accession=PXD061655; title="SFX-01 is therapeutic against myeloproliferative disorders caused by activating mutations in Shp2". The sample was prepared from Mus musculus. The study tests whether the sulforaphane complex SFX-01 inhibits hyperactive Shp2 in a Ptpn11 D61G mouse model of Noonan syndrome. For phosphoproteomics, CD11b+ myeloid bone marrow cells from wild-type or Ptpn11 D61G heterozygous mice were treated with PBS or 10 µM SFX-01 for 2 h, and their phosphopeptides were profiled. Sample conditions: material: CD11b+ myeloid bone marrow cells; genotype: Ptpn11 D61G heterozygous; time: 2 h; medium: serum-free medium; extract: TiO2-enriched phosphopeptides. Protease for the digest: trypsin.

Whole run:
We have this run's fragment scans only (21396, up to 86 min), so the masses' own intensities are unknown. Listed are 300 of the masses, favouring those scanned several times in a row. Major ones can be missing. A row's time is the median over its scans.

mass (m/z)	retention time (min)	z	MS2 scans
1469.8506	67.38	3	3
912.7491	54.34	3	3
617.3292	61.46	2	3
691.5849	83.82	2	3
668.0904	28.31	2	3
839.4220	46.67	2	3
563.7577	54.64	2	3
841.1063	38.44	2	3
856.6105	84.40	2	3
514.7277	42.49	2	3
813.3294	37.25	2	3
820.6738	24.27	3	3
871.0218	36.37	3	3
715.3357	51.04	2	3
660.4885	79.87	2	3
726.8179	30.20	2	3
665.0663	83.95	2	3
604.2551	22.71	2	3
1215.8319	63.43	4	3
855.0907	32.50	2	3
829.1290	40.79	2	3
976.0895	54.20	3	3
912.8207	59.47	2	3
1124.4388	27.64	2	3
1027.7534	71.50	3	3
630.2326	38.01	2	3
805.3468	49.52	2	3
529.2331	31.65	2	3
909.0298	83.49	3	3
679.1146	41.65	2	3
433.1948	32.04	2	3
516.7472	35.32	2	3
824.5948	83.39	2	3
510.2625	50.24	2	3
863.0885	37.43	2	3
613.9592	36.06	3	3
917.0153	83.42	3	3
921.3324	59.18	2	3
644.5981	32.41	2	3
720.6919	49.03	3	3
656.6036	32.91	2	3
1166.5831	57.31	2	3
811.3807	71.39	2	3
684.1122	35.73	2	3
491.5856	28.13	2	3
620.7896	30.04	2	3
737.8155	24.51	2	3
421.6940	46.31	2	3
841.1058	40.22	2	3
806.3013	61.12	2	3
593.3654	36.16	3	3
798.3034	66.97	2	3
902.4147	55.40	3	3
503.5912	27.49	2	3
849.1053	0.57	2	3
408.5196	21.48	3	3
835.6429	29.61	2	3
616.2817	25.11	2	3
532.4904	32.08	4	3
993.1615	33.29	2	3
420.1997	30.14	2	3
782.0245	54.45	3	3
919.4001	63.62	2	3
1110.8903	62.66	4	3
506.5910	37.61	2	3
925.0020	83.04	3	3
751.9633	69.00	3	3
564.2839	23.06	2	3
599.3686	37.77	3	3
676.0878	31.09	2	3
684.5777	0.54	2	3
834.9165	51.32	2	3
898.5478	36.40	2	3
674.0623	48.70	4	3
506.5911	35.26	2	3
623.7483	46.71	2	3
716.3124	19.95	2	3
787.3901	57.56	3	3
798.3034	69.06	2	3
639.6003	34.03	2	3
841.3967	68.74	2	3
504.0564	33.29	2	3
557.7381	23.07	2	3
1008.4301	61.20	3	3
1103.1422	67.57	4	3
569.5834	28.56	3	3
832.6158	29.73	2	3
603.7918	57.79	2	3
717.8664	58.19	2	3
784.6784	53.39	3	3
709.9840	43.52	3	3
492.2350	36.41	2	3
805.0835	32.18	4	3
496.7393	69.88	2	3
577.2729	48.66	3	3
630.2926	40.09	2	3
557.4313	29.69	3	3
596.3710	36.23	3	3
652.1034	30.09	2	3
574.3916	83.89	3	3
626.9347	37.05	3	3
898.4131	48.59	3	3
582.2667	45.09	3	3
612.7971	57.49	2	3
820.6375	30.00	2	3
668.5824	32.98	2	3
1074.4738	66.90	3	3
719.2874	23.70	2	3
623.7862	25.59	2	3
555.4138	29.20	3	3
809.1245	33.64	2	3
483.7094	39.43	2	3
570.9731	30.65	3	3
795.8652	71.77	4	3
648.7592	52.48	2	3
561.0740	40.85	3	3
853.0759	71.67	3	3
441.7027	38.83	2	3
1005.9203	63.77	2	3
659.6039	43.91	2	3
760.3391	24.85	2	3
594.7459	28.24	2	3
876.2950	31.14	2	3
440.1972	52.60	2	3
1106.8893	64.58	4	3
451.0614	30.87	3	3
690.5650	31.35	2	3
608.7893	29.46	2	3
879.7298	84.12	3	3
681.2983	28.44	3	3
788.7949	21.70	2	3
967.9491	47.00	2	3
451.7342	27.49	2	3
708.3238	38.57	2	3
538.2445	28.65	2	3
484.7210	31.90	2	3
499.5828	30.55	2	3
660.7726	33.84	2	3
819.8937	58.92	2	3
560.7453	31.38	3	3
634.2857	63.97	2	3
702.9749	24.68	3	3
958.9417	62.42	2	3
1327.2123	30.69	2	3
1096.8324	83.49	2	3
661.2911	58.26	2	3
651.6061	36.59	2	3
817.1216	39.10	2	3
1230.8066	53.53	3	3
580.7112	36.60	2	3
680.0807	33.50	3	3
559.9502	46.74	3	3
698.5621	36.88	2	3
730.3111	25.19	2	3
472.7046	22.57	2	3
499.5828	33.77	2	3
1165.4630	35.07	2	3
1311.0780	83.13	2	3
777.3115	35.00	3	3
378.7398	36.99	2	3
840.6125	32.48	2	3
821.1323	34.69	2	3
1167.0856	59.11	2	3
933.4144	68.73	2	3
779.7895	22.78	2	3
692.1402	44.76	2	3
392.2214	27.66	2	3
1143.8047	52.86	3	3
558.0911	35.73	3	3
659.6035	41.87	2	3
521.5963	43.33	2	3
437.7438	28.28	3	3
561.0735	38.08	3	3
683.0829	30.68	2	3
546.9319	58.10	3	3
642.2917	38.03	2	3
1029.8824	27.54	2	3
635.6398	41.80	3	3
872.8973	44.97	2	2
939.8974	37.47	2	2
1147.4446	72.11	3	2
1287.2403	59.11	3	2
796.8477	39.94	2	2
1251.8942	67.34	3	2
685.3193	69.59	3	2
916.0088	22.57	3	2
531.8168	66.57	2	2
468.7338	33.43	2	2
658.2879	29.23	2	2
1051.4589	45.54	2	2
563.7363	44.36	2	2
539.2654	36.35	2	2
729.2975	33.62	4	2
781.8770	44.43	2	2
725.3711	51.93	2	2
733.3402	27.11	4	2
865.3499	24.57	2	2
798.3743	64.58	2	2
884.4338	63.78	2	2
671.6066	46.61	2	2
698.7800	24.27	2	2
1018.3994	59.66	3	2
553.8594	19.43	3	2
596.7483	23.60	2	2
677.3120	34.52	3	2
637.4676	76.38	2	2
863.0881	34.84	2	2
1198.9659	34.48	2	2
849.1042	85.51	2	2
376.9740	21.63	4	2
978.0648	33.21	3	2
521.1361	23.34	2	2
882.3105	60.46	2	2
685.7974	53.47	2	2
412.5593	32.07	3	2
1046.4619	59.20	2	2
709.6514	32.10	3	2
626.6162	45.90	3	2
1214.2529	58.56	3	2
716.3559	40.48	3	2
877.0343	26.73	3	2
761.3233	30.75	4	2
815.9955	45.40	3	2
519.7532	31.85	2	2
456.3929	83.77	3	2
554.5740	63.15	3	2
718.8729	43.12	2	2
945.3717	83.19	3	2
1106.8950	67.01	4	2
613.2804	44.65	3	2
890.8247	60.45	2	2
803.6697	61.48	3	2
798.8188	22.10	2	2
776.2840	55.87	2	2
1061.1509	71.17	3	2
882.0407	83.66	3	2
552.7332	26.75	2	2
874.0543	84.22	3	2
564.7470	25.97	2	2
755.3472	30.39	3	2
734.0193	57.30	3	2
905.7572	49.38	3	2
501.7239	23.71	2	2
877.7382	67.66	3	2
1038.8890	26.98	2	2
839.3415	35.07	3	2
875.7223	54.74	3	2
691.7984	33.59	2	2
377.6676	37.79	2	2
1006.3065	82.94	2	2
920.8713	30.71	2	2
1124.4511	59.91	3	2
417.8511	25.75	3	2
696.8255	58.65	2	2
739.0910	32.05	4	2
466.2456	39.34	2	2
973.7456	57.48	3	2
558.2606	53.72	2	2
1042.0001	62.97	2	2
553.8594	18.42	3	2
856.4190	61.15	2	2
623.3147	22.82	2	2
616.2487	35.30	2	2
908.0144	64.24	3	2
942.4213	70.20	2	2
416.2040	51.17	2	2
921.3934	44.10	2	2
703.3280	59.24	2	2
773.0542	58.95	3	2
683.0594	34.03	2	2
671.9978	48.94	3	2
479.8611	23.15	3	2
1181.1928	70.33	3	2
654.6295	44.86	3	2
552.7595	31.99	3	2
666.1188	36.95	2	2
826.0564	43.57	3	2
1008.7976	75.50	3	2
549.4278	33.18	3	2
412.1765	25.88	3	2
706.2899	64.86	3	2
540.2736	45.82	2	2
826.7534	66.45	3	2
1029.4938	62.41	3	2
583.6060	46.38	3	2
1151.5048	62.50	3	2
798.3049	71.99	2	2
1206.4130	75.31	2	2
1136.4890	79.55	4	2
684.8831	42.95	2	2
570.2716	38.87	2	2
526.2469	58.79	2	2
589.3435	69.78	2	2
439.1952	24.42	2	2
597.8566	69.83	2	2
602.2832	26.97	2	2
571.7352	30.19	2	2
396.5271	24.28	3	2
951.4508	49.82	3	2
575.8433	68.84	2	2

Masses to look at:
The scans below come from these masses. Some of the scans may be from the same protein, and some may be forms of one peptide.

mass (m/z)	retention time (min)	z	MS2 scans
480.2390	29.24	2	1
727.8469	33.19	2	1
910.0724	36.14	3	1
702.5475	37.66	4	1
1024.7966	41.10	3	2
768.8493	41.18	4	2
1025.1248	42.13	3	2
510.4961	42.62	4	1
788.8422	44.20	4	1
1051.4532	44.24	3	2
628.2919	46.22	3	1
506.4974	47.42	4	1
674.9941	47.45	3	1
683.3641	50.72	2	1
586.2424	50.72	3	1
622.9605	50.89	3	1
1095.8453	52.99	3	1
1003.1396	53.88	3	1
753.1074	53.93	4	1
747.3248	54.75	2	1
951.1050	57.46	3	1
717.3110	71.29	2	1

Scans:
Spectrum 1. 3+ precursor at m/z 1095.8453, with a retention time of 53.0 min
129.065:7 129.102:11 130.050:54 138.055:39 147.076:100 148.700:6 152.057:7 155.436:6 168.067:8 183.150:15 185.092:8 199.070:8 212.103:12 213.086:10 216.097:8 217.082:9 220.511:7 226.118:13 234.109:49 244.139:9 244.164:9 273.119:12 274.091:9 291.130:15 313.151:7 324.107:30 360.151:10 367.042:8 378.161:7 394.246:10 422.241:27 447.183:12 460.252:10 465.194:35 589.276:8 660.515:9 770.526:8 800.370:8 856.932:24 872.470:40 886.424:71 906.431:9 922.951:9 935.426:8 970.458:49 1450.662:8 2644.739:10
Best hit: RS[Phospho]PEHLGLPQSQSALEMPNGSTPGGPISSGSQ via the M+2 peak (85%); else RS[Phospho]PEHLGLPQSQSALEMPN[Deamidated]GSTPGGPISSGSQ via the M+1 peak (5%)
The extra dalton could be deamidation or an isotope peak.
Protein: Serine/threonine-protein phosphatase 6 regulatory subunit 1 (Ppp6r1, Q7TSI3)
Peaks accounted for under the best match:
- y1, 147.08
- y2, 234.11
- y3, 291.13
- y4, 378.16
- y5, 465.19
- y10, 886.42
- b2, 324.11
- b8, 970.46
- y1-H2O, 129.07
- y1-NH3, 130.05
- y2-H2O, 216.10
- y2-NH3, 217.08
- y3-H2O, 273.12
- y4-H2O, 360.15
- y5-H2O, 447.18
- b8-H3PO4, 872.47
- b16-H3PO4^2+, 856.93
- internal-PN, 212.10
- internal-PQ, 226.12
- internal-PQS, 313.15
- internal-PGGPI, 422.24

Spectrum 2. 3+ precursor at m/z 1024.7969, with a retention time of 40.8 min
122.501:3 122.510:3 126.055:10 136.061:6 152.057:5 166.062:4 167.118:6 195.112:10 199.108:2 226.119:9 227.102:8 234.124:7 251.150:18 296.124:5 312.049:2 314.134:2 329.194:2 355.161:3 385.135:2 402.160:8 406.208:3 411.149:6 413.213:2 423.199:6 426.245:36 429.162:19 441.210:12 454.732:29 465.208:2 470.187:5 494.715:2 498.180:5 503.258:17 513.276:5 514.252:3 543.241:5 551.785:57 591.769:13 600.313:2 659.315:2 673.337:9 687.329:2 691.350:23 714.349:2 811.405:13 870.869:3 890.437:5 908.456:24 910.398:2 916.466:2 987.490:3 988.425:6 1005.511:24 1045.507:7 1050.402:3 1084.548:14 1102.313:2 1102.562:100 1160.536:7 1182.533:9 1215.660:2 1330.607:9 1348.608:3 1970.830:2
Best hit: IHPQSQPQEDTSPES[Phospho]DIPPPPNSSPPGR via the M+1 peak (75%); else IHPQSQPQEDTS[Phospho]PESDIPPPPNSSPPGR via the M+1 peak (25%)
Too few site-determining ions to place the modification firmly.
Protein: Neutrophil cytosol factor 2 (Ncf2, O70145)
Peaks accounted for under the best match:
- y3, 329.19
- y4, 426.25
- y5, 513.28
- y6, 600.31
- y7, 714.35
- y8, 811.41
- y8^2+, 406.21
- y9, 908.46
- y9^2+, 454.73
- y10, 1005.51
- y10^2+, 503.26
- y11, 1102.56
- y11^2+, 551.79
- y12, 1215.66
- b2, 251.15
- b6, 691.35
- b8, 916.47
- b9, 1045.51
- b10, 1160.54
- b12, 1348.61
- y9-H2O, 890.44
- y10-H2O, 987.49
- y11-H2O, 1084.55
- b6-H2O, 673.34
- b9-H2O^2+, 514.25
- b12-H2O, 1330.61
- internal-PP-CO, 167.12
- internal-PP, 195.11
- internal-PE-CO, 199.11
- internal-PQ, 226.12
- internal-PE, 227.10
- internal-SPE-H2O, 296.12
- internal-SPE, 314.13
- internal-PQE, 355.16
- internal-PQSQ, 441.21
- internal-PQED, 470.19

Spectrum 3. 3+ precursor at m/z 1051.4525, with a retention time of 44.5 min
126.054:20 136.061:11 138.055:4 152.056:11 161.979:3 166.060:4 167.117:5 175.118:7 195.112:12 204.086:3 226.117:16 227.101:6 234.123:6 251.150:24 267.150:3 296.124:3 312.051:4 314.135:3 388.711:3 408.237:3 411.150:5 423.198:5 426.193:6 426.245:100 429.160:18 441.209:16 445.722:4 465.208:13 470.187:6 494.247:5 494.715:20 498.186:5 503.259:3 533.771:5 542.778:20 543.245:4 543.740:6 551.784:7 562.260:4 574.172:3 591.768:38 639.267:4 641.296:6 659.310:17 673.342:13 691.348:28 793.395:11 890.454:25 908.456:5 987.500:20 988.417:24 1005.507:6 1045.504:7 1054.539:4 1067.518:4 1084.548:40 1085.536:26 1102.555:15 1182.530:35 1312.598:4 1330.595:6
Best hit: IHPQSQPQEDTS[Phospho]PESDIPPPPNSS[Phospho]PPGR via the M+1 peak (55%); else IHPQSQPQEDTSPES[Phospho]DIPPPPNSS[Phospho]PPGR via the M+1 peak (10%); else IHPQSQPQEDT[Phospho]SPESDIPPPPNSS[Phospho]PPGR via the M+1 peak (10%); else IHPQSQPQEDTS[Phospho]PESDIPPPPNS[Phospho]SPPGR via the M+1 peak (5%)
Too few site-determining ions to place the modification firmly.
Protein: Neutrophil cytosol factor 2 (Ncf2, O70145)
Peaks accounted for under the best match:
- y1, 175.12
- y4, 426.25
- y9, 988.42
- y9^2+, 494.72
- y10^2+, 543.25
- y11, 1182.53
- y11^2+, 591.77
- b2, 251.15
- b6, 691.35
- b9, 1045.50
- y4-H2O, 408.24
- y8-H3PO4, 793.40
- y9-H3PO4, 890.45
- y9-H3PO4^2+, 445.72
- y10-H3PO4, 987.50
- y11-H3PO4, 1084.55
- y11-H3PO4^2+, 542.78
- b6-H2O, 673.34
- b12-H3PO4, 1330.60
- internal-PP-CO, 167.12
- internal-PP, 195.11
- internal-PQ, 226.12
- internal-PE, 227.10
- internal-PES-H2O, 296.12
- internal-PES, 314.14
- internal-PESD, 429.16
- internal-PQSQ, 441.21
- internal-PQED, 470.19
- internal-PPPPN, 503.26

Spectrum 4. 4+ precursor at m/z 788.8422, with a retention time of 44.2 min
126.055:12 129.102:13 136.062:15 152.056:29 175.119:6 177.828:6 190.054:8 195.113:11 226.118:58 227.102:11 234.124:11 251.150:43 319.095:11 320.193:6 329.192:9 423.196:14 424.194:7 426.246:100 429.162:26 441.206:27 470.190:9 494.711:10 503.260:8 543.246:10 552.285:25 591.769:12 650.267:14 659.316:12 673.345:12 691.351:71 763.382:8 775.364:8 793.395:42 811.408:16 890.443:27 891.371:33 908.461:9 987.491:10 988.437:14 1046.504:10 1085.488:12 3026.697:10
Best hit: IHPQSQPQEDTS[Phospho]PESDIPPPPNSS[Phospho]PPGR via the M+1 peak (55%); else IHPQSQPQEDTS[Phospho]PESDIPPPPNS[Phospho]SPPGR via the M+1 peak (15%); else IHPQSQPQEDTSPES[Phospho]DIPPPPNSS[Phospho]PPGR via the M+1 peak (10%); else IHPQSQPQEDT[Phospho]SPESDIPPPPNSS[Phospho]PPGR via the M+1 peak (5%)
Too few site-determining ions to place the modification firmly.
Protein: Neutrophil cytosol factor 2 (Ncf2, O70145)
Peaks accounted for under the best match:
- y1, 175.12
- y3, 329.19
- y4, 426.25
- y8, 891.37
- y9^2+, 494.71
- y10^2+, 543.25
- y11^2+, 591.77
- b2, 251.15
- b6, 691.35
- y8-H3PO4, 793.40
- y9-H3PO4, 890.44
- y10-H3PO4, 987.49
- b6-H2O, 673.35
- internal-PP, 195.11
- internal-PQ, 226.12
- internal-PE, 227.10
- internal-PESD, 429.16
- internal-PQSQ, 441.21
- internal-PQED, 470.19
- internal-PPPPN, 503.26

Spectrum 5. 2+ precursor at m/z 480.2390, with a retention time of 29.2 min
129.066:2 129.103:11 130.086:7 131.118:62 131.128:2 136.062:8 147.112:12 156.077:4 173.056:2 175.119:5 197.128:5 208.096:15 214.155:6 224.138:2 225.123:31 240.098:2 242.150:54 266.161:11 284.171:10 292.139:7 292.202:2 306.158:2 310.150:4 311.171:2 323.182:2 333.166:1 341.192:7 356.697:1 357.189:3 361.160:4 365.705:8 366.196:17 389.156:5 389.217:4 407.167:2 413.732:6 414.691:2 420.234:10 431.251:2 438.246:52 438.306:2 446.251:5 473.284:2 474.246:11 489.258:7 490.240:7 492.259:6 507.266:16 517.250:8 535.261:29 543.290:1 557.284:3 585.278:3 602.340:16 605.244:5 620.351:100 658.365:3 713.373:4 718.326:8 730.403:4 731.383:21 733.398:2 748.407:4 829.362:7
Best hit: LQLS[Phospho]PGHK (99%)
Protein: Neutrophil cytosol factor 2 (Ncf2, O70145)
Peaks accounted for:
- y1, 147.11
- y2, 284.17
- y3, 341.19
- y4, 438.25
- y5, 605.24
- y6, 718.33
- b2, 242.15
- y1-H2O, 129.10
- y1-NH3, 130.09
- y2-H2O, 266.16
- y3-H2O, 323.18
- y4-H2O, 420.23
- y5-H3PO4, 507.27
- y6-H3PO4, 620.35
- y7-H3PO4, 748.41
- y7-NH3, 829.36
- y7-H2O^2+, 414.69
- b2-H2O, 224.14
- b2-NH3, 225.12
- a2, 214.16
- p-H3PO4^2+, 431.25
- internal-PGH, 292.14

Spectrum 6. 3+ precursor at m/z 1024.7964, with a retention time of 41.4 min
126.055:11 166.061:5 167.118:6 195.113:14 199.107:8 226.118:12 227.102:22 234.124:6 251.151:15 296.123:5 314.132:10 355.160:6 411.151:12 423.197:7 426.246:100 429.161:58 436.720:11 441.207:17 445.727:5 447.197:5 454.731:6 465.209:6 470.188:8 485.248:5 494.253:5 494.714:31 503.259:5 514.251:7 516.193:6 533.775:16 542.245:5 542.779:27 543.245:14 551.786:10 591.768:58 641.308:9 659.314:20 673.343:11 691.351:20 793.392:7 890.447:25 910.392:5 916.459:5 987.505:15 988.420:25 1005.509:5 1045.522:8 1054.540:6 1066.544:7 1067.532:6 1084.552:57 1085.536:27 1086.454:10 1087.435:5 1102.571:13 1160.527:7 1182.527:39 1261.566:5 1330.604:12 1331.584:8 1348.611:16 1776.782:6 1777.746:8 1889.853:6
Best hit: IHPQSQPQEDTSPESDIPPPPNSS[Phospho]PPGR via the M+1 peak (75%); else IHPQSQPQEDTSPESDIPPPPNS[Phospho]SPPGR via the M+1 peak (15%)
Too few site-determining ions to place the modification firmly.
Protein: Neutrophil cytosol factor 2 (Ncf2, O70145)
Peaks accounted for under the best match:
- y4, 426.25
- y9, 988.42
- y9^2+, 494.71
- y10^2+, 543.25
- y11, 1182.53
- y11^2+, 591.77
- b2, 251.15
- b6, 691.35
- b8, 916.46
- b9, 1045.52
- b10, 1160.53
- b11, 1261.57
- b12, 1348.61
- b16, 1776.78
- b17, 1889.85
- y8-H3PO4, 793.39
- y9-H3PO4, 890.45
- y9-H3PO4^2+, 445.73
- y10-H3PO4, 987.51
- y10-H3PO4^2+, 494.25
- y11-H3PO4, 1084.55
- y11-H3PO4^2+, 542.78
- b6-H2O, 673.34
- b9-H2O^2+, 514.25
- b12-H2O, 1330.60
- b12-NH3, 1331.58
- internal-PP-CO, 167.12
- internal-PP, 195.11
- internal-PE-CO, 199.11
- internal-PQ, 226.12
- internal-PE, 227.10
- internal-SPE-H2O, 296.12
- internal-SPE, 314.13
- internal-PQE, 355.16
- internal-PESD, 429.16
- internal-PQSQ, 441.21
- internal-PQED, 470.19
- internal-PPPPN, 503.26
- internal-PESDI, 542.25

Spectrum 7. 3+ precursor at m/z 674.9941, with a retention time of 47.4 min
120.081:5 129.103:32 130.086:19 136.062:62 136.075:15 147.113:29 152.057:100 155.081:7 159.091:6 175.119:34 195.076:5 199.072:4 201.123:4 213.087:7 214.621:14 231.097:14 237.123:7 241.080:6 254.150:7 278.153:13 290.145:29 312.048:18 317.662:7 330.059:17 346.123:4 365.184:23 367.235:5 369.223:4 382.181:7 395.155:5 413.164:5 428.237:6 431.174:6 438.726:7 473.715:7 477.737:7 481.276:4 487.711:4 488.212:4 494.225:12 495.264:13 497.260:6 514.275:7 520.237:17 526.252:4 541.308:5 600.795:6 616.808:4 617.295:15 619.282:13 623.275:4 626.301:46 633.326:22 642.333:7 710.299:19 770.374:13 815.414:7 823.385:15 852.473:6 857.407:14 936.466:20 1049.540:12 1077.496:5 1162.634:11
Best hit: RRDS[Phospho]HELLLLSEESMK (99%)
Protein: Neutrophil cytosol factor 2 (Ncf2, O70145)
Peaks accounted for:
- y1, 147.11
- y2, 278.15
- y3, 365.18
- y4, 494.23
- y5, 623.28
- y6, 710.30
- y7, 823.39
- y8, 936.47
- y9, 1049.54
- y10, 1162.63
- b3, 428.24
- b3^2+, 214.62
- b6^2+, 431.17
- b7^2+, 487.71
- b9^2+, 600.80
- y1-H2O, 129.10
- y1-NH3, 130.09
- b4-H3PO4, 497.26
- b5-H3PO4^2+, 317.66
- b6-H3PO4^2+, 382.18
- b7-H3PO4^2+, 438.73
- b8-H3PO4^2+, 495.26
- p-H3PO4^3+, 642.33
- internal-SEE, 346.12
- b7^2+ isotope, 488.21

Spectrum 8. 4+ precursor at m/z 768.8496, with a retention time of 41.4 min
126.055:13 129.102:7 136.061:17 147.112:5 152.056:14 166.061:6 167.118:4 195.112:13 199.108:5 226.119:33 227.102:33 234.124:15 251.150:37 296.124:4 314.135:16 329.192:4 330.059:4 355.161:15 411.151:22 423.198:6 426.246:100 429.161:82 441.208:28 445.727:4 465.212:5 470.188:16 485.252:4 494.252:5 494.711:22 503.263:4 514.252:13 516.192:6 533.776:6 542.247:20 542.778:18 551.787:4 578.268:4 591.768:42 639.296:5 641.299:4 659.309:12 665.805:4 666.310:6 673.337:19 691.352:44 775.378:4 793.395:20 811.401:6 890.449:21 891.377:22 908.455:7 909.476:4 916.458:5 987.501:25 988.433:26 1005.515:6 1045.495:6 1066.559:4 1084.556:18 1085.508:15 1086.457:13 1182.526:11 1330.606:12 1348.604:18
Best hit: IHPQSQPQEDTSPESDIPPPPNSS[Phospho]PPGR via the M+1 peak (70%); else IHPQSQPQEDTSPESDIPPPPNS[Phospho]SPPGR via the M+1 peak (15%)
Too few site-determining ions to place the modification firmly.
Protein: Neutrophil cytosol factor 2 (Ncf2, O70145)
Peaks accounted for under the best match:
- y3, 329.19
- y4, 426.25
- y8, 891.38
- y9, 988.43
- y9^2+, 494.71
- y11, 1182.53
- y11^2+, 591.77
- b2, 251.15
- b6, 691.35
- b8, 916.46
- b9, 1045.50
- b12, 1348.60
- y8-H3PO4, 793.40
- y9-H3PO4, 890.45
- y9-H3PO4^2+, 445.73
- y10-H3PO4, 987.50
- y10-H3PO4^2+, 494.25
- y11-H3PO4, 1084.56
- y11-H3PO4^2+, 542.78
- y12-H2O^2+, 639.30
- b6-H2O, 673.34
- b9-H2O^2+, 514.25
- b12-H2O, 1330.61
- b12-H2O^2+, 665.81
- internal-PP-CO, 167.12
- internal-PP, 195.11
- internal-PE-CO, 199.11
- internal-PQ, 226.12
- internal-PE, 227.10
- internal-SPE-H2O, 296.12
- internal-SPE, 314.14
- internal-PQE, 355.16
- internal-PESD, 429.16
- internal-PQSQ, 441.21
- internal-PQED, 470.19
- internal-PPPPN, 503.26
- internal-PESDI, 542.25
- b12-H2O^2+ isotope, 666.31

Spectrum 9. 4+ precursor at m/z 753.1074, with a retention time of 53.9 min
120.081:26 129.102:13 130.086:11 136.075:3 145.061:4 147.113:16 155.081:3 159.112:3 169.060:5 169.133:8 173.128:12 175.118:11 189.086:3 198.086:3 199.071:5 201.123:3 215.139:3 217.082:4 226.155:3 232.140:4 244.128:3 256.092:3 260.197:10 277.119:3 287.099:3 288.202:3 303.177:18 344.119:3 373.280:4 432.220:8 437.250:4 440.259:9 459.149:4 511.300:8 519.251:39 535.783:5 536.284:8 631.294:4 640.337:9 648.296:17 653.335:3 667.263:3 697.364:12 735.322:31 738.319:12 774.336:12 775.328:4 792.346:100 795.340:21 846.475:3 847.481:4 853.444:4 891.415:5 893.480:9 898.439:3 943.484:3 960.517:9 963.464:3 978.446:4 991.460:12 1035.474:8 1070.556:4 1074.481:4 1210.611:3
Best hit: RLTS[Phospho]AEGPVTTDKLFFEGSVGSESEAGR via the M+2 peak (65%); else RLT[Phospho]SAEGPVTTDKLFFEGSVGSESEAGR via the M+2 peak (35%)
Too few site-determining ions to place the modification firmly.
Protein: Rho family-interacting cell polarization regulator 2 (Ripor2, Q80U16)
Peaks accounted for under the best match:
- y1, 175.12
- y2, 232.14
- y3, 303.18
- y4, 432.22
- y5, 519.25
- y6, 648.30
- y7, 735.32
- y8, 792.35
- y9, 891.42
- y10, 978.45
- y11, 1035.47
- b6, 738.32
- b7, 795.34
- b9, 991.46
- y8-H2O, 774.34
- y8-NH3, 775.33
- b4-H3PO4, 440.26
- b5-H3PO4, 511.30
- b6-H3PO4, 640.34
- b7-H3PO4, 697.36
- b9-H3PO4, 893.48
- b12-H3PO4, 1210.61
- a9, 963.46
- internal-GS, 145.06
- internal-GP, 155.08
- internal-VT-CO, 173.13
- internal-TD-CO, 189.09
- internal-TD-H2O, 199.07
- internal-VT, 201.12
- internal-LT, 215.14
- internal-TD, 217.08
- internal-DK, 244.13
- internal-FE, 277.12
- immonium F, 120.08

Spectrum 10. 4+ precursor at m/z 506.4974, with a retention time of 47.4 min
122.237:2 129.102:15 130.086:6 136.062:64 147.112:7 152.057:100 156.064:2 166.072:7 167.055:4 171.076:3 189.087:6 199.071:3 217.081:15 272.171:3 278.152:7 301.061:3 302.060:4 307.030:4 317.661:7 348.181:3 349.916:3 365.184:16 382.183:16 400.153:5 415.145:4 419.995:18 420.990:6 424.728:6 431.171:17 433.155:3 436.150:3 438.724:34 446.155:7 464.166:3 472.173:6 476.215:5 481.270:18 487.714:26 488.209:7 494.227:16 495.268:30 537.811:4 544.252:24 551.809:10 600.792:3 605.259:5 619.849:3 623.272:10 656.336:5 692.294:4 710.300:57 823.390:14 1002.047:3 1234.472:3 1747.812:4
Same neutral mass as scan 7, in a different charge state and at about the same time. Recurring here: that scan's b9^2+, y1, y2, y3, y4, y5, y6 and y7.
Best hit: RRDS[Phospho]HELLLLSEESMK (99%)
Protein: Neutrophil cytosol factor 2 (Ncf2, O70145)
Peaks accounted for:
- y1, 147.11
- y2, 278.15
- y3, 365.18
- y4, 494.23
- y5, 623.27
- y6, 710.30
- y7, 823.39
- b6^2+, 431.17
- b7^2+, 487.71
- b8^2+, 544.25
- b9^2+, 600.79
- y1-H2O, 129.10
- y1-NH3, 130.09
- y4-H2O, 476.22
- y5-H2O, 605.26
- y6-H2O, 692.29
- b5-H3PO4^2+, 317.66
- b6-H3PO4^2+, 382.18
- b7-H3PO4^2+, 438.72
- b8-H3PO4^2+, 495.27
- b9-H3PO4^2+, 551.81
- internal-SE-CO, 189.09
- internal-SE-H2O, 199.07
- internal-SE, 217.08
- internal-SEES, 433.16

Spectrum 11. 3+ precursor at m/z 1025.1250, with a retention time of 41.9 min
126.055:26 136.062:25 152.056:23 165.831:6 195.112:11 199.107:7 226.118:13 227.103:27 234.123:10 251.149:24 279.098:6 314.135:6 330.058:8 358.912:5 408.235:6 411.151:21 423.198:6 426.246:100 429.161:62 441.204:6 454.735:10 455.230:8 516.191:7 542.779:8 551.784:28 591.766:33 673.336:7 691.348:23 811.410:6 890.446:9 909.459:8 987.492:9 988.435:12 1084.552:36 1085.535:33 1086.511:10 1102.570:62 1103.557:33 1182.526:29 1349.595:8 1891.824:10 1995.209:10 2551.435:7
Best hit: IHPQSQPQEDTSPESDIPPPPNSS[Phospho]PPGR via the M+2 peak (50%); else IHPQSQPQEDTSPESDIPPPPNS[Phospho]SPPGR via the M+2 peak (5%)
Too few site-determining ions to place the modification firmly.
Protein: Neutrophil cytosol factor 2 (Ncf2, O70145), if the peptide is right
Peaks accounted for under the best match:
- y4, 426.25
- y11, 1182.53
- y11^2+, 591.77
- b2, 251.15
- b6, 691.35
- y4-H2O, 408.24
- y9-H3PO4, 890.45
- y10-H3PO4, 987.49
- y11-H3PO4, 1084.55
- y11-H3PO4^2+, 542.78
- b6-H2O, 673.34
- internal-SPE, 314.14
- internal-PESD, 429.16
- internal-PQSQ, 441.20

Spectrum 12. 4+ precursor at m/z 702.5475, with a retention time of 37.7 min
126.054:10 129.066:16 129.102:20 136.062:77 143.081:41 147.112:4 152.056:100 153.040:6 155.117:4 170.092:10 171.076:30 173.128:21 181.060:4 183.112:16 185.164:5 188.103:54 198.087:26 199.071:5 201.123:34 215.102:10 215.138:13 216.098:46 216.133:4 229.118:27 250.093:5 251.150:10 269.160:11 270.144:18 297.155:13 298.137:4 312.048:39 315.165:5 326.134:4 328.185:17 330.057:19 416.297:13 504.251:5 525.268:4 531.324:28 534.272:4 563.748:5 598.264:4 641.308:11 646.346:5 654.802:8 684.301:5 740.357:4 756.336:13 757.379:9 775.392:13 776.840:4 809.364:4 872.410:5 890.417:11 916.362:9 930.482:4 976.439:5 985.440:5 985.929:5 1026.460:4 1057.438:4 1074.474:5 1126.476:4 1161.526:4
Best hit: NTVDLVNTHHLHS[Phospho]SS[Phospho]DDEDDRLK (30%); else NTVDLVNTHHLHSS[Phospho]S[Phospho]DDEDDRLK (25%); else NTVDLVNTHHLHS[Phospho]S[Phospho]SDDEDDRLK (20%); else NTVDLVNT[Phospho]HHLHS[Phospho]SSDDEDDRLK (5%)
Too few site-determining ions to place the modification firmly.
Protein: Serine/threonine-protein phosphatase 6 regulatory subunit 1 (Ppp6r1, Q7TSI3)
Peaks accounted for under the best match:
- y1, 147.11
- y3, 416.30
- y4, 531.32
- y5, 646.35
- y6, 775.39
- y7, 890.42
- b2, 216.10
- b3, 315.17
- y1-H2O, 129.10
- y6-H2O, 757.38
- y7-H2O, 872.41
- y9-H3PO4, 1074.47
- b2-H2O, 198.09
- b2-NH3, 199.07
- b3-H2O, 297.16
- b3-NH3, 298.14
- b5-H2O, 525.27
- b14-H2O^2+, 809.36
- a2, 188.10
- internal-VDL, 328.19

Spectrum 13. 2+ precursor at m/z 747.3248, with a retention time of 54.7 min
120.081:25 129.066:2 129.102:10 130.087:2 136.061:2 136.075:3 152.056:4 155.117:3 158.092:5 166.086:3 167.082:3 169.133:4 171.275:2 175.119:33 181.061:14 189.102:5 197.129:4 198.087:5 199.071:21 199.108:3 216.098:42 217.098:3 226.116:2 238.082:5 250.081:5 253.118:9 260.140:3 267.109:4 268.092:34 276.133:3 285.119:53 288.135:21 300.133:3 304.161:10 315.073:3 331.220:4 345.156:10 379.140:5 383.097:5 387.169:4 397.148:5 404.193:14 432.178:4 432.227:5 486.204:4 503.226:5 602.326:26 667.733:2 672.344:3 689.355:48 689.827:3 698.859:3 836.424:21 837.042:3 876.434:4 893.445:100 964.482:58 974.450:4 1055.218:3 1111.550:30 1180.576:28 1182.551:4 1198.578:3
Best hit: SQS[Phospho]FAGFSGLQER (99%)
Protein: Rho family-interacting cell polarization regulator 2 (Ripor2, Q80U16)
Peaks accounted for:
- y1, 175.12
- y2, 304.16
- y5, 602.33
- y6, 689.36
- y7, 836.42
- y8, 893.45
- y9, 964.48
- y10, 1111.55
- b2, 216.10
- b3, 383.10
- y1-NH3, 158.09
- y11-H3PO4, 1180.58
- b2-H2O, 198.09
- b2-NH3, 199.07
- b3-H3PO4, 285.12
- b5-H3PO4, 503.23
- internal-AG, 129.07
- internal-FAG, 276.13
- internal-S[Phospho]F, 315.07
- immonium F, 120.08

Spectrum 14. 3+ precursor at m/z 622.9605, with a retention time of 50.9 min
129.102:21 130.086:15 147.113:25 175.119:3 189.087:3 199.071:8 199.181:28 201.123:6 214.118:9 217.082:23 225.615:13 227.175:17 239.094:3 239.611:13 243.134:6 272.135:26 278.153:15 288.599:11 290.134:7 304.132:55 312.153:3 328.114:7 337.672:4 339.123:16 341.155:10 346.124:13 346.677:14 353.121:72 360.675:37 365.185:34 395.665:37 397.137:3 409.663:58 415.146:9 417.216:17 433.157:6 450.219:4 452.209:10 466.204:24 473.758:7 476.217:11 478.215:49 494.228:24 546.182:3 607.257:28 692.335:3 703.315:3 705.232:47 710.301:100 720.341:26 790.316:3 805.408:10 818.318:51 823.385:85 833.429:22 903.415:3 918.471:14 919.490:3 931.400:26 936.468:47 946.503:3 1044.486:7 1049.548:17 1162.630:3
Compared with scan 7, this peptide measures about 156.10 Da lighter. The peaks in common include scan 7's y2, y3, y4, y6, y7, y8, y9 and y10. Moved by the same mass, divided by the ion's charge: scan 7's b3 to 272.14 (b2 here), b6^2+ to 353.12 (b5^2+ here), b7^2+ to 409.66 (b6^2+ here).
Best hit: RDS[Phospho]HELLLLSEESMK (99%)
Protein: Neutrophil cytosol factor 2 (Ncf2, O70145)
Peaks accounted for:
- y1, 147.11
- y2, 278.15
- y3, 365.19
- y4, 494.23
- y6, 710.30
- y7, 823.39
- y8, 936.47
- y9, 1049.55
- y10, 1162.63
- b2, 272.14
- b4^2+, 288.60
- b5, 705.23
- b5^2+, 353.12
- b6, 818.32
- b6^2+, 409.66
- b7, 931.40
- b7^2+, 466.20
- b8, 1044.49
- y1-H2O, 129.10
- y1-NH3, 130.09
- y4-H2O, 476.22
- b3-H3PO4, 341.16
- b4-H3PO4, 478.22
- b4-H3PO4^2+, 239.61
- b5-H3PO4, 607.26
- b5-H3PO4^2+, 304.13
- b6-H3PO4, 720.34
- b6-H3PO4^2+, 360.68
- b7-H3PO4, 833.43
- b7-H3PO4^2+, 417.22
- b8-H3PO4, 946.50
- b8-H3PO4^2+, 473.76
- internal-SE-CO, 189.09
- internal-SE-H2O, 199.07
- internal-LL-CO, 199.18
- internal-LS, 201.12
- internal-SE, 217.08
- internal-LL, 227.18
- internal-EL, 243.13
- internal-SEE-H2O, 328.11
- internal-SEE, 346.12
- internal-SEES, 433.16

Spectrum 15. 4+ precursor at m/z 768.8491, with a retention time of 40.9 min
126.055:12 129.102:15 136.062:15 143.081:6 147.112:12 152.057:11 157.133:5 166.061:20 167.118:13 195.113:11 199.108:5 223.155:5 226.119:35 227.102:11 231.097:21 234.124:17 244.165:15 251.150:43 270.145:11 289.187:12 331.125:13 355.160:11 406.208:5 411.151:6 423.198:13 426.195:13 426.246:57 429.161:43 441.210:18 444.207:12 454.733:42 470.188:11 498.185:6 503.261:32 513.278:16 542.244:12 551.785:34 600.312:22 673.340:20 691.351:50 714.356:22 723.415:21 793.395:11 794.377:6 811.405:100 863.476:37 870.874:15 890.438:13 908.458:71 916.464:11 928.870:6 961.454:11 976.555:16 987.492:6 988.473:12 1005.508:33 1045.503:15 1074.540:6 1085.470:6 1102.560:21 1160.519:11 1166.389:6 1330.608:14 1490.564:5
Best hit: IHPQSQPQEDTS[Phospho]PESDIPPPPNSSPPGR via the M+1 peak (75%); else IHPQSQPQEDTSPES[Phospho]DIPPPPNSSPPGR via the M+1 peak (10%); else IHPQSQPQEDT[Phospho]SPESDIPPPPNSSPPGR via the M+1 peak (10%)
Too few site-determining ions to place the modification firmly.
Protein: Neutrophil cytosol factor 2 (Ncf2, O70145)
Peaks accounted for under the best match:
- y4, 426.25
- y5, 513.28
- y6, 600.31
- y7, 714.36
- y8, 811.41
- y8^2+, 406.21
- y9, 908.46
- y9^2+, 454.73
- y10, 1005.51
- y10^2+, 503.26
- y11, 1102.56
- y11^2+, 551.79
- b2, 251.15
- b6, 691.35
- b8, 916.46
- b9, 1045.50
- b16^2+, 928.87
- y8-H2O, 793.40
- y8-NH3, 794.38
- y10-H2O, 987.49
- b6-H2O, 673.34
- b12-H3PO4, 1330.61
- a2, 223.16
- internal-PP-CO, 167.12
- internal-PP, 195.11
- internal-PE-CO, 199.11
- internal-PQ, 226.12
- internal-PE, 227.10
- internal-PQE, 355.16
- internal-PESD, 429.16
- internal-PQSQ, 441.21
- internal-PQED, 470.19
- internal-PESDI, 542.24

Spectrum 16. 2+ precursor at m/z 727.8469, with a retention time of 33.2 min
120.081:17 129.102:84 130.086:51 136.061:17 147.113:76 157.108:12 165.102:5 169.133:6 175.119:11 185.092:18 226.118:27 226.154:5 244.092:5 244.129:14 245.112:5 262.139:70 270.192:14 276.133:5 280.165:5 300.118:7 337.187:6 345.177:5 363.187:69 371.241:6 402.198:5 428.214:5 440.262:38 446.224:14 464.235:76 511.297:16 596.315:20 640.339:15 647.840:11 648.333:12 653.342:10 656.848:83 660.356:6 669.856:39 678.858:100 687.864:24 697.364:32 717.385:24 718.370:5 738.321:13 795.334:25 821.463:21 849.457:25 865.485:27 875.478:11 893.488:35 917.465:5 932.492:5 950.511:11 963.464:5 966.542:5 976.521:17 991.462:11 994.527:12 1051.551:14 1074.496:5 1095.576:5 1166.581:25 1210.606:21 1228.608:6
Best hit: RLTS[Phospho]AEGPVTTDK (98%)
Protein: Rho family-interacting cell polarization regulator 2 (Ripor2, Q80U16)
Peaks accounted for:
- y1, 147.11
- y2, 262.14
- y3, 363.19
- y4, 464.24
- y6, 660.36
- y7, 717.39
- y9, 917.47
- b2, 270.19
- b3, 371.24
- b6, 738.32
- b7, 795.33
- b9, 991.46
- y1-H2O, 129.10
- y1-NH3, 130.09
- y2-H2O, 244.13
- y2-NH3, 245.11
- y3-H2O, 345.18
- y4-H2O, 446.22
- b4-H3PO4, 440.26
- b5-H3PO4, 511.30
- b6-H3PO4, 640.34
- b7-H3PO4, 697.36
- b9-H3PO4, 893.49
- b10-H3PO4, 994.53
- b10-H2O, 1074.50
- b11-H3PO4, 1095.58
- b12-H3PO4, 1210.61
- a9, 963.46
- p-H3PO4^2+, 678.86

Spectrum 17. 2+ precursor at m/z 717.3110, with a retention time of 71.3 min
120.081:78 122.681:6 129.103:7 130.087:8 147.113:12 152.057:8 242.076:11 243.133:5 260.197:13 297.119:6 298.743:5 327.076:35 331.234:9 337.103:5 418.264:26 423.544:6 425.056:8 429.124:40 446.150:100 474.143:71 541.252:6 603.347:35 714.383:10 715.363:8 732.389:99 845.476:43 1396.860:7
Best hit: C[Carbamidomethyl]NS[Phospho]FIENASALK (99%)
Protein: Rho family-interacting cell polarization regulator 2 (Ripor2, Q80U16)
Peaks accounted for:
- y1, 147.11
- y2, 260.20
- y3, 331.23
- y4, 418.26
- y6, 603.35
- y7, 732.39
- y8, 845.48
- y1-H2O, 129.10
- y1-NH3, 130.09
- y7-H2O, 714.38
- y7-NH3, 715.36
- b3-NH3, 425.06
- internal-IE, 243.13
- immonium F, 120.08

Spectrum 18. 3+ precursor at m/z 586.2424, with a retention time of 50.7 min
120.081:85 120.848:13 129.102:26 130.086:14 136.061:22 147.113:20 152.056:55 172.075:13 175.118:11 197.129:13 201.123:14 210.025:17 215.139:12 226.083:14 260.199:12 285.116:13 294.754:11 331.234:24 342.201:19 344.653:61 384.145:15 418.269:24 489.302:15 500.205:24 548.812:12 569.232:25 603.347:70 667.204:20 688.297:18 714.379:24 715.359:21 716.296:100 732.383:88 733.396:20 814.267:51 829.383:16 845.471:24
Relative to scan 17, the neutral mass is about 323.10 Da heavier. Shared peaks include that scan's y1, y2, y3, y4, y6, y7 and y8.
Best hit: S[Phospho]RC[Carbamidomethyl]NS[Phospho]FIENASALK (99%)
Protein: Rho family-interacting cell polarization regulator 2 (Ripor2, Q80U16)
Peaks accounted for:
- y1, 147.11
- y2, 260.20
- y3, 331.23
- y4, 418.27
- y5, 489.30
- y6, 603.35
- y7, 732.38
- y8, 845.47
- y1-H2O, 129.10
- y1-NH3, 130.09
- y4-NH3^2+, 201.12
- y7-H2O, 714.38
- y7-NH3, 715.36
- b4-H3PO4, 500.21
- b5-H3PO4, 667.20
- b6-H3PO4, 814.27
- immonium F, 120.08

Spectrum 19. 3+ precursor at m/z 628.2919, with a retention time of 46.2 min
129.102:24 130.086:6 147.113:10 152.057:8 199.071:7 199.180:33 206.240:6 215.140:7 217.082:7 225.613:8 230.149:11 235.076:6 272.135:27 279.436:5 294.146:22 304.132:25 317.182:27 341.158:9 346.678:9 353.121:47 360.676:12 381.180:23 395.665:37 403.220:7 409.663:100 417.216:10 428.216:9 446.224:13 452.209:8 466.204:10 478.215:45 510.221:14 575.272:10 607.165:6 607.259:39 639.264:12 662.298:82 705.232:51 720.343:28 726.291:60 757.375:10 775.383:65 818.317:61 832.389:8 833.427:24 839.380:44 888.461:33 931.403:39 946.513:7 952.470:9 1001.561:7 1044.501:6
Relative to scan 14, this peptide measures about 15.99 Da heavier. Recurring here: that scan's b2, b5, b5^2+, b6, b6^2+, b7, b7^2+ and y1. Moved by the same mass: scan 14's y2 to 294.15, y3 to 381.18, y4 to 510.22, y6 to 726.29, y7 to 839.38.
Best hit: RDS[Phospho]HELLLLSEESM[Oxidation]K (99%)
Protein: Neutrophil cytosol factor 2 (Ncf2, O70145)
Peaks accounted for:
- y1, 147.11
- y2, 294.15
- y3, 381.18
- y4, 510.22
- y5, 639.26
- y6, 726.29
- y7, 839.38
- y8, 952.47
- b2, 272.14
- b5, 705.23
- b5^2+, 353.12
- b6, 818.32
- b6^2+, 409.66
- b7, 931.40
- b7^2+, 466.20
- y1-H2O, 129.10
- y1-NH3, 130.09
- y2-CH4SO, 230.15
- y3-CH4SO, 317.18
- y4-CH4SO, 446.22
- y6-CH4SO, 662.30
- y7-CH4SO, 775.38
- y8-CH4SO, 888.46
- y13-H3PO4^2+, 757.38
- b3-H3PO4, 341.16
- b4-H3PO4, 478.22
- b5-H3PO4, 607.26
- b5-H3PO4^2+, 304.13
- b6-H3PO4, 720.34
- b6-H3PO4^2+, 360.68
- b7-H3PO4, 833.43
- b7-H3PO4^2+, 417.22
- b8-H3PO4, 946.51
- internal-SE-H2O, 199.07
- internal-SE, 217.08
- internal-SM[Oxidation], 235.08

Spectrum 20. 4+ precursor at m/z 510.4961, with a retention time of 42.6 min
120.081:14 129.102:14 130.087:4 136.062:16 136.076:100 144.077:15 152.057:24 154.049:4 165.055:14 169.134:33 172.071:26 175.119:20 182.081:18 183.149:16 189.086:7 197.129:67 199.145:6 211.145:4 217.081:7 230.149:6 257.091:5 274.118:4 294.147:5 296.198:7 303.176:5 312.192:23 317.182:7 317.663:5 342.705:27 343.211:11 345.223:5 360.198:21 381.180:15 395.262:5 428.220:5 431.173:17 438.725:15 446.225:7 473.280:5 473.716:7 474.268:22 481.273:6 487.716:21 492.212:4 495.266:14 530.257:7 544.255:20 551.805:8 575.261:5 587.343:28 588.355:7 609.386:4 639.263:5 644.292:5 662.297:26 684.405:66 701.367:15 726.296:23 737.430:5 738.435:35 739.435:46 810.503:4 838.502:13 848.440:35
Relative to scan 10, the neutral mass is about 15.99 Da heavier. Recurring here: that scan's b6^2+, b7^2+ and b8^2+. Moved by the same mass: that scan's y2 to 294.15, y3 to 381.18, y5 to 639.26, y6 to 726.30.
Best hit: RRDS[Phospho]HELLLLSEESM[Oxidation]K (90%)
Protein: Neutrophil cytosol factor 2 (Ncf2, O70145)
Peaks accounted for:
- y2, 294.15
- y3, 381.18
- y5, 639.26
- y6, 726.30
- b6^2+, 431.17
- b7^2+, 487.72
- b8^2+, 544.26
- y1-H2O, 129.10
- y1-NH3, 130.09
- y2-CH4SO, 230.15
- y3-CH4SO, 317.18
- y4-CH4SO, 446.23
- y4-H2O, 492.21
- y6-CH4SO, 662.30
- b5-H3PO4^2+, 317.66
- b7-H3PO4^2+, 438.73
- b8-H3PO4^2+, 495.27
- b9-H3PO4^2+, 551.81

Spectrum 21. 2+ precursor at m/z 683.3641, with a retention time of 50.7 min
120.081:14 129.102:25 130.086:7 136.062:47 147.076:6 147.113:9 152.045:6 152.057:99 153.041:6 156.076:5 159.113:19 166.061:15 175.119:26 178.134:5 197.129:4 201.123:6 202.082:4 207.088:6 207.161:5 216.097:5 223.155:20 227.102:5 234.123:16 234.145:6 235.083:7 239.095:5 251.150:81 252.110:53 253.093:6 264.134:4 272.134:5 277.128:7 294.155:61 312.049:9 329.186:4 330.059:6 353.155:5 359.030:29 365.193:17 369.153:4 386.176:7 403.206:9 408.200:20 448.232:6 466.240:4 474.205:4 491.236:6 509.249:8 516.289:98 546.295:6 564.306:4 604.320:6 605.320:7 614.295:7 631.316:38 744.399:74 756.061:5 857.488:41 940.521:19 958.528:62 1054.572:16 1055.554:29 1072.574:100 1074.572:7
Best hit: [Carbamyl]-LHNTIIDINNR (90%)
Protein: Structural maintenance of chromosomes protein 4 (Smc4, Q8CG47)
Peaks accounted for:
- y1, 175.12
- y3, 403.21
- y4, 516.29
- y5, 631.32
- y6, 744.40
- y7, 857.49
- y8, 958.53
- y9, 1072.57
- y10^2+, 605.32
- b2, 294.16
- b3, 408.20
- b4, 509.25
- y2-NH3, 272.13
- y3-NH3, 386.18
- y5-NH3, 614.30
- y8-H2O, 940.52
- y9-H2O, 1054.57
- y9-NH3, 1055.55
- b4-H2O, 491.24
- b5-H2O, 604.32
- a1, 129.10
- internal-NT, 216.10
- internal-HN, 252.11
- internal-HNT, 353.16
- internal-HNTI, 466.24

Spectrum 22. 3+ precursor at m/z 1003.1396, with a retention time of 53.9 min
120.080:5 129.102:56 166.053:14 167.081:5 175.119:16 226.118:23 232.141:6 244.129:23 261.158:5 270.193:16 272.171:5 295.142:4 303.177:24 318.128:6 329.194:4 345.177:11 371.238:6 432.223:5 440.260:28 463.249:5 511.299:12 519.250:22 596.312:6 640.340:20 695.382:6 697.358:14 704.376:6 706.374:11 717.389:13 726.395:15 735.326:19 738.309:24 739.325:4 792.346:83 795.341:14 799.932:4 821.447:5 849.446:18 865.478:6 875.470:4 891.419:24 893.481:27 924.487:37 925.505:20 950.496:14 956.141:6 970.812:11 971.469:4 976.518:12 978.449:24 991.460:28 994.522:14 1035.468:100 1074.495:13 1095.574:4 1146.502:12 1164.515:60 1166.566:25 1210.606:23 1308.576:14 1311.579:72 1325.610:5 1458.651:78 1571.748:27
Relative to scan 16, the neutral mass is about 1552.72 Da heavier. Recurring here: scan 16's b2, b3, b6, b7 and b9.
Best hit: RLTS[Phospho]AEGPVTTDKLFFEGSVGSESEAGR (95%)
Protein: Rho family-interacting cell polarization regulator 2 (Ripor2, Q80U16)
Peaks accounted for:
- y1, 175.12
- y2, 232.14
- y3, 303.18
- y4, 432.22
- y5, 519.25
- y7, 735.33
- y8, 792.35
- y9, 891.42
- y10, 978.45
- y11, 1035.47
- y12, 1164.52
- y13, 1311.58
- y14, 1458.65
- y15, 1571.75
- b2, 270.19
- b3, 371.24
- b6, 738.31
- b7, 795.34
- b9, 991.46
- b12, 1308.58
- y12-H2O, 1146.50
- b4-H3PO4, 440.26
- b5-H3PO4, 511.30
- b6-H3PO4, 640.34
- b7-H3PO4, 697.36
- b9-H3PO4, 893.48
- b10-H3PO4, 994.52
- b10-H2O, 1074.50
- b11-H3PO4, 1095.57
- b12-H3PO4, 1210.61
- b14-H3PO4^2+, 726.40
- b15-H3PO4^2+, 799.93
- internal-DK, 244.13
- internal-LF, 261.16
- internal-FF, 295.14
- internal-TTD, 318.13
- internal-TDK, 345.18
- immonium F, 120.08

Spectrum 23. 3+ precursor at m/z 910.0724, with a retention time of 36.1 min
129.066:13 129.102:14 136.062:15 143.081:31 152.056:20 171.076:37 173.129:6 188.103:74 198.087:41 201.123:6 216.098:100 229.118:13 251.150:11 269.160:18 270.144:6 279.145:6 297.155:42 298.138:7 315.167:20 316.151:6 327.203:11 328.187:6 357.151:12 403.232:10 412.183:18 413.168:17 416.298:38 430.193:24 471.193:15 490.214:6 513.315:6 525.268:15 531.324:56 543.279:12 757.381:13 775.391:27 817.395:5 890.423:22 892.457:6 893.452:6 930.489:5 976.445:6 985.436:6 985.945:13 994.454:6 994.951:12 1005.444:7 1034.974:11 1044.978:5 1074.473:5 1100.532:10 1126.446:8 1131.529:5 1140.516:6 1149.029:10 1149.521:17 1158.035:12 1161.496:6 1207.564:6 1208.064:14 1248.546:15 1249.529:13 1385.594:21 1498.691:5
Best hit: NTVDLVNTHHLHSSS[Phospho]DDEDDRLK via the M+1 peak (70%); else NTVDLVNTHHLHSS[Phospho]SDDEDDRLK via the M+1 peak (20%); else NTVDLVNTHHLHS[Phospho]SSDDEDDRLK via the M+1 peak (5%)
Too few site-determining ions to place the modification firmly.
Protein: Serine/threonine-protein phosphatase 6 regulatory subunit 1 (Ppp6r1, Q7TSI3)
Peaks accounted for under the best match:
- y3, 416.30
- y4, 531.32
- y6, 775.39
- y7, 890.42
- y8, 1005.44
- y19^2+, 1149.52
- b2, 216.10
- b3, 315.17
- b4, 430.19
- b5, 543.28
- y1-H2O, 129.10
- y4-H2O, 513.32
- y6-H2O, 757.38
- y9-H3PO4, 1074.47
- y10-H3PO4, 1161.50
- y11-H3PO4, 1248.55
- y12-H3PO4, 1385.59
- y13-H3PO4, 1498.69
- y17-H3PO4^2+, 994.45
- y19-H3PO4^2+, 1100.53
- y19-H2O^2+, 1140.52
- y20-H3PO4^2+, 1158.04
- y21-H3PO4^2+, 1207.56
- b2-H2O, 198.09
- b3-H2O, 297.16
- b3-NH3, 298.14
- b4-H2O, 412.18
- b4-NH3, 413.17
- b5-H2O, 525.27
- a2, 188.10
- internal-TV-CO, 173.13
- internal-TV, 201.12
- internal-DL, 229.12
- internal-HL, 251.15
- internal-TVD, 316.15
- internal-LVN, 327.20
- internal-VDL, 328.19
- internal-NTHH, 490.21
- y17-H3PO4^2+ isotope, 994.95
- y21-H3PO4^2+ isotope, 1208.06

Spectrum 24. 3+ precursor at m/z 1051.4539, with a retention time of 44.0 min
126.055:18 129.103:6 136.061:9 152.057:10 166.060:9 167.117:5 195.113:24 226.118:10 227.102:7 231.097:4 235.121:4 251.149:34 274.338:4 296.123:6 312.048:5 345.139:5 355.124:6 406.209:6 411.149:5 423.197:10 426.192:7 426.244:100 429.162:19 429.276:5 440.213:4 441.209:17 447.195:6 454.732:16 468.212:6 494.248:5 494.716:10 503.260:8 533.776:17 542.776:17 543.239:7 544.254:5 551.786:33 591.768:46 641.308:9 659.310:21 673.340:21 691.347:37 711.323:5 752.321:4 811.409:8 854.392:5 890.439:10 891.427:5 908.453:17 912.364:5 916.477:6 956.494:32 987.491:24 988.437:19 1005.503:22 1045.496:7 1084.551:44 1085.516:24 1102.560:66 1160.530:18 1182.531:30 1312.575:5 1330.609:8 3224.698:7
Best hit: IHPQSQPQEDTS[Phospho]PES[Phospho]DIPPPPNSSPPGR via the M+1 peak (65%); else IHPQSQPQEDTS[Phospho]PESDIPPPPNSS[Phospho]PPGR via the M+1 peak (10%); else IHPQSQPQEDT[Phospho]SPES[Phospho]DIPPPPNSSPPGR via the M+1 peak (5%)
Too few site-determining ions to place the modification firmly.
Protein: Neutrophil cytosol factor 2 (Ncf2, O70145), if the peptide is right
Peaks accounted for under the best match:
- y4, 426.24
- y8, 811.41
- y8^2+, 406.21
- y9, 908.45
- y9^2+, 454.73
- y10, 1005.50
- y10^2+, 503.26
- y11, 1102.56
- y11^2+, 551.79
- b2, 251.15
- b6, 691.35
- b8, 916.48
- b9, 1045.50
- b10, 1160.53
- y9-H2O, 890.44
- y9-NH3, 891.43
- y10-H2O, 987.49
- y10-H2O^2+, 494.25
- y11-H2O, 1084.55
- y11-NH3, 1085.52
- y11-H2O^2+, 542.78
- b6-H2O, 673.34
- b12-H3PO4, 1330.61
- internal-PP-CO, 167.12
- internal-PP, 195.11
- internal-PQ, 226.12
- internal-PE, 227.10
- internal-PQSQ, 441.21

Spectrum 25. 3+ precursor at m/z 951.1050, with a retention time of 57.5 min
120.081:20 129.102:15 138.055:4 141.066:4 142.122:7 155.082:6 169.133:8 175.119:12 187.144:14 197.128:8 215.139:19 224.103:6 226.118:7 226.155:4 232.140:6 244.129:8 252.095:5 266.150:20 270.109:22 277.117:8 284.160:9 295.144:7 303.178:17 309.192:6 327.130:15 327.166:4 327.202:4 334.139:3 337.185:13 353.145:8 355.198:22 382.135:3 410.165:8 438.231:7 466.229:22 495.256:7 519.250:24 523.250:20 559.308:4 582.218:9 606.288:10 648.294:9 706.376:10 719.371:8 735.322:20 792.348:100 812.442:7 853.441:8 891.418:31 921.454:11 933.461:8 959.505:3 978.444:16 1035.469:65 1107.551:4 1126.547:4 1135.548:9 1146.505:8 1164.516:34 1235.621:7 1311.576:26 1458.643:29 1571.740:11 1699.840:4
Compared with scan 22, this peptide measures about 156.10 Da lighter. Shared peaks include that scan's y8, y9, y10, y11, y12, y13, y14 and y15. Shifted by that mass: that scan's b3 to 215.14 (b2 here), b6 to 582.22 (b5 here).
Best hit: LTS[Phospho]AEGPVTTDKLFFEGSVGSESEAGR (90%); else LT[Phospho]SAEGPVTTDKLFFEGSVGSESEAGR (5%)
Too few site-determining ions to place the modification firmly.
Protein: Rho family-interacting cell polarization regulator 2 (Ripor2, Q80U16)
Peaks accounted for under the best match:
- y1, 175.12
- y2, 232.14
- y3, 303.18
- y5, 519.25
- y6, 648.29
- y7, 735.32
- y8, 792.35
- y9, 891.42
- y10, 978.44
- y11, 1035.47
- y12, 1164.52
- y13, 1311.58
- y14, 1458.64
- y15, 1571.74
- y16, 1699.84
- y22^2+, 1135.55
- b2, 215.14
- b3, 382.14
- b5, 582.22
- y12-H2O, 1146.51
- y22-H2O^2+, 1126.55
- b2-H2O, 197.13
- b3-H3PO4, 284.16
- b4-H3PO4, 355.20
- a2, 187.14
- internal-GP, 155.08
- internal-DK, 244.13
- internal-FE, 277.12
- internal-FF, 295.14
- internal-FEG, 334.14
- immonium F, 120.08

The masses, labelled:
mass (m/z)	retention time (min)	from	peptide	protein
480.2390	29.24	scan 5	LQLS[Phospho]PGHK	Ncf2
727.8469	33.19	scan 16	RLTS[Phospho]AEGPVTTDK	Ripor2
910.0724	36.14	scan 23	NTVDLVNTHHLHSSS[Phospho]DDEDDRLK via the M+1 peak (site uncertain)	Ppp6r1
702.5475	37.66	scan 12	NTVDLVNTHHLHS[Phospho]SS[Phospho]DDEDDRLK (site uncertain)	Ppp6r1
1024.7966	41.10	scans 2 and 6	IHPQSQPQEDTSPESDIPPPPNSS[Phospho]PPGR via the M+1 peak (site uncertain)	Ncf2
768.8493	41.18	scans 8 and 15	IHPQSQPQEDTS[Phospho]PESDIPPPPNSSPPGR via the M+1 peak (site uncertain)	Ncf2
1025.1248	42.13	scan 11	IHPQSQPQEDTSPESDIPPPPNSS[Phospho]PPGR via the M+2 peak (only a guess)	Ncf2, if the peptide is right
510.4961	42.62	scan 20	RRDS[Phospho]HELLLLSEESM[Oxidation]K	Ncf2
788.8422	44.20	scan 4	IHPQSQPQEDTS[Phospho]PESDIPPPPNSS[Phospho]PPGR via the M+1 peak (site uncertain)	Ncf2
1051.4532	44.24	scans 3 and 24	IHPQSQPQEDTS[Phospho]PES[Phospho]DIPPPPNSSPPGR via the M+1 peak (uncertain)	Ncf2, if the peptide is right
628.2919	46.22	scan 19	RDS[Phospho]HELLLLSEESM[Oxidation]K	Ncf2
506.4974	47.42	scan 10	RRDS[Phospho]HELLLLSEESMK	Ncf2
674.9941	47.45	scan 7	RRDS[Phospho]HELLLLSEESMK	Ncf2
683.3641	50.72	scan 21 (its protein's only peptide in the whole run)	[Carbamyl]-LHNTIIDINNR	Smc4 (rests on one peptide)
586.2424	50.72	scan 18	S[Phospho]RC[Carbamidomethyl]NS[Phospho]FIENASALK	Ripor2
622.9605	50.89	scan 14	RDS[Phospho]HELLLLSEESMK	Ncf2
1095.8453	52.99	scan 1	RS[Phospho]PEHLGLPQSQSALEMPNGSTPGGPISSGSQ via the M+2 peak	Ppp6r1
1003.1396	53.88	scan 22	RLTS[Phospho]AEGPVTTDKLFFEGSVGSESEAGR	Ripor2
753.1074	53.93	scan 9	RLTS[Phospho]AEGPVTTDKLFFEGSVGSESEAGR via the M+2 peak (site uncertain)	Ripor2
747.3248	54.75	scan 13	SQS[Phospho]FAGFSGLQER	Ripor2
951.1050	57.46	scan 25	LTS[Phospho]AEGPVTTDKLFFEGSVGSESEAGR (site uncertain)	Ripor2
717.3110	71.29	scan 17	C[Carbamidomethyl]NS[Phospho]FIENASALK	Ripor2

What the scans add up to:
- Scans 1, 12 and 23: 2 peptides of Serine/threonine-protein phosphatase 6 regulatory subunit 1 (Ppp6r1, Q7TSI3). These scans cover residues 517-539 and 825-856 of its 856 residues.
- Scans 2, 3, 4, 5, 6, 7, 8, 10, 14, 15, 19 and 20: 4 peptides of Neutrophil cytosol factor 2 (Ncf2, O70145). These scans cover residues 301-336 and 395-410 of its 525 residues. Scans 11 and 24 may belong here too.
- Scans 9, 13, 16, 17, 18, 22 and 25: 6 peptides of Rho family-interacting cell polarization regulator 2 (Ripor2, Q80U16). These scans cover residues 44-56, 58-71 and 579-606 of its 1078 residues.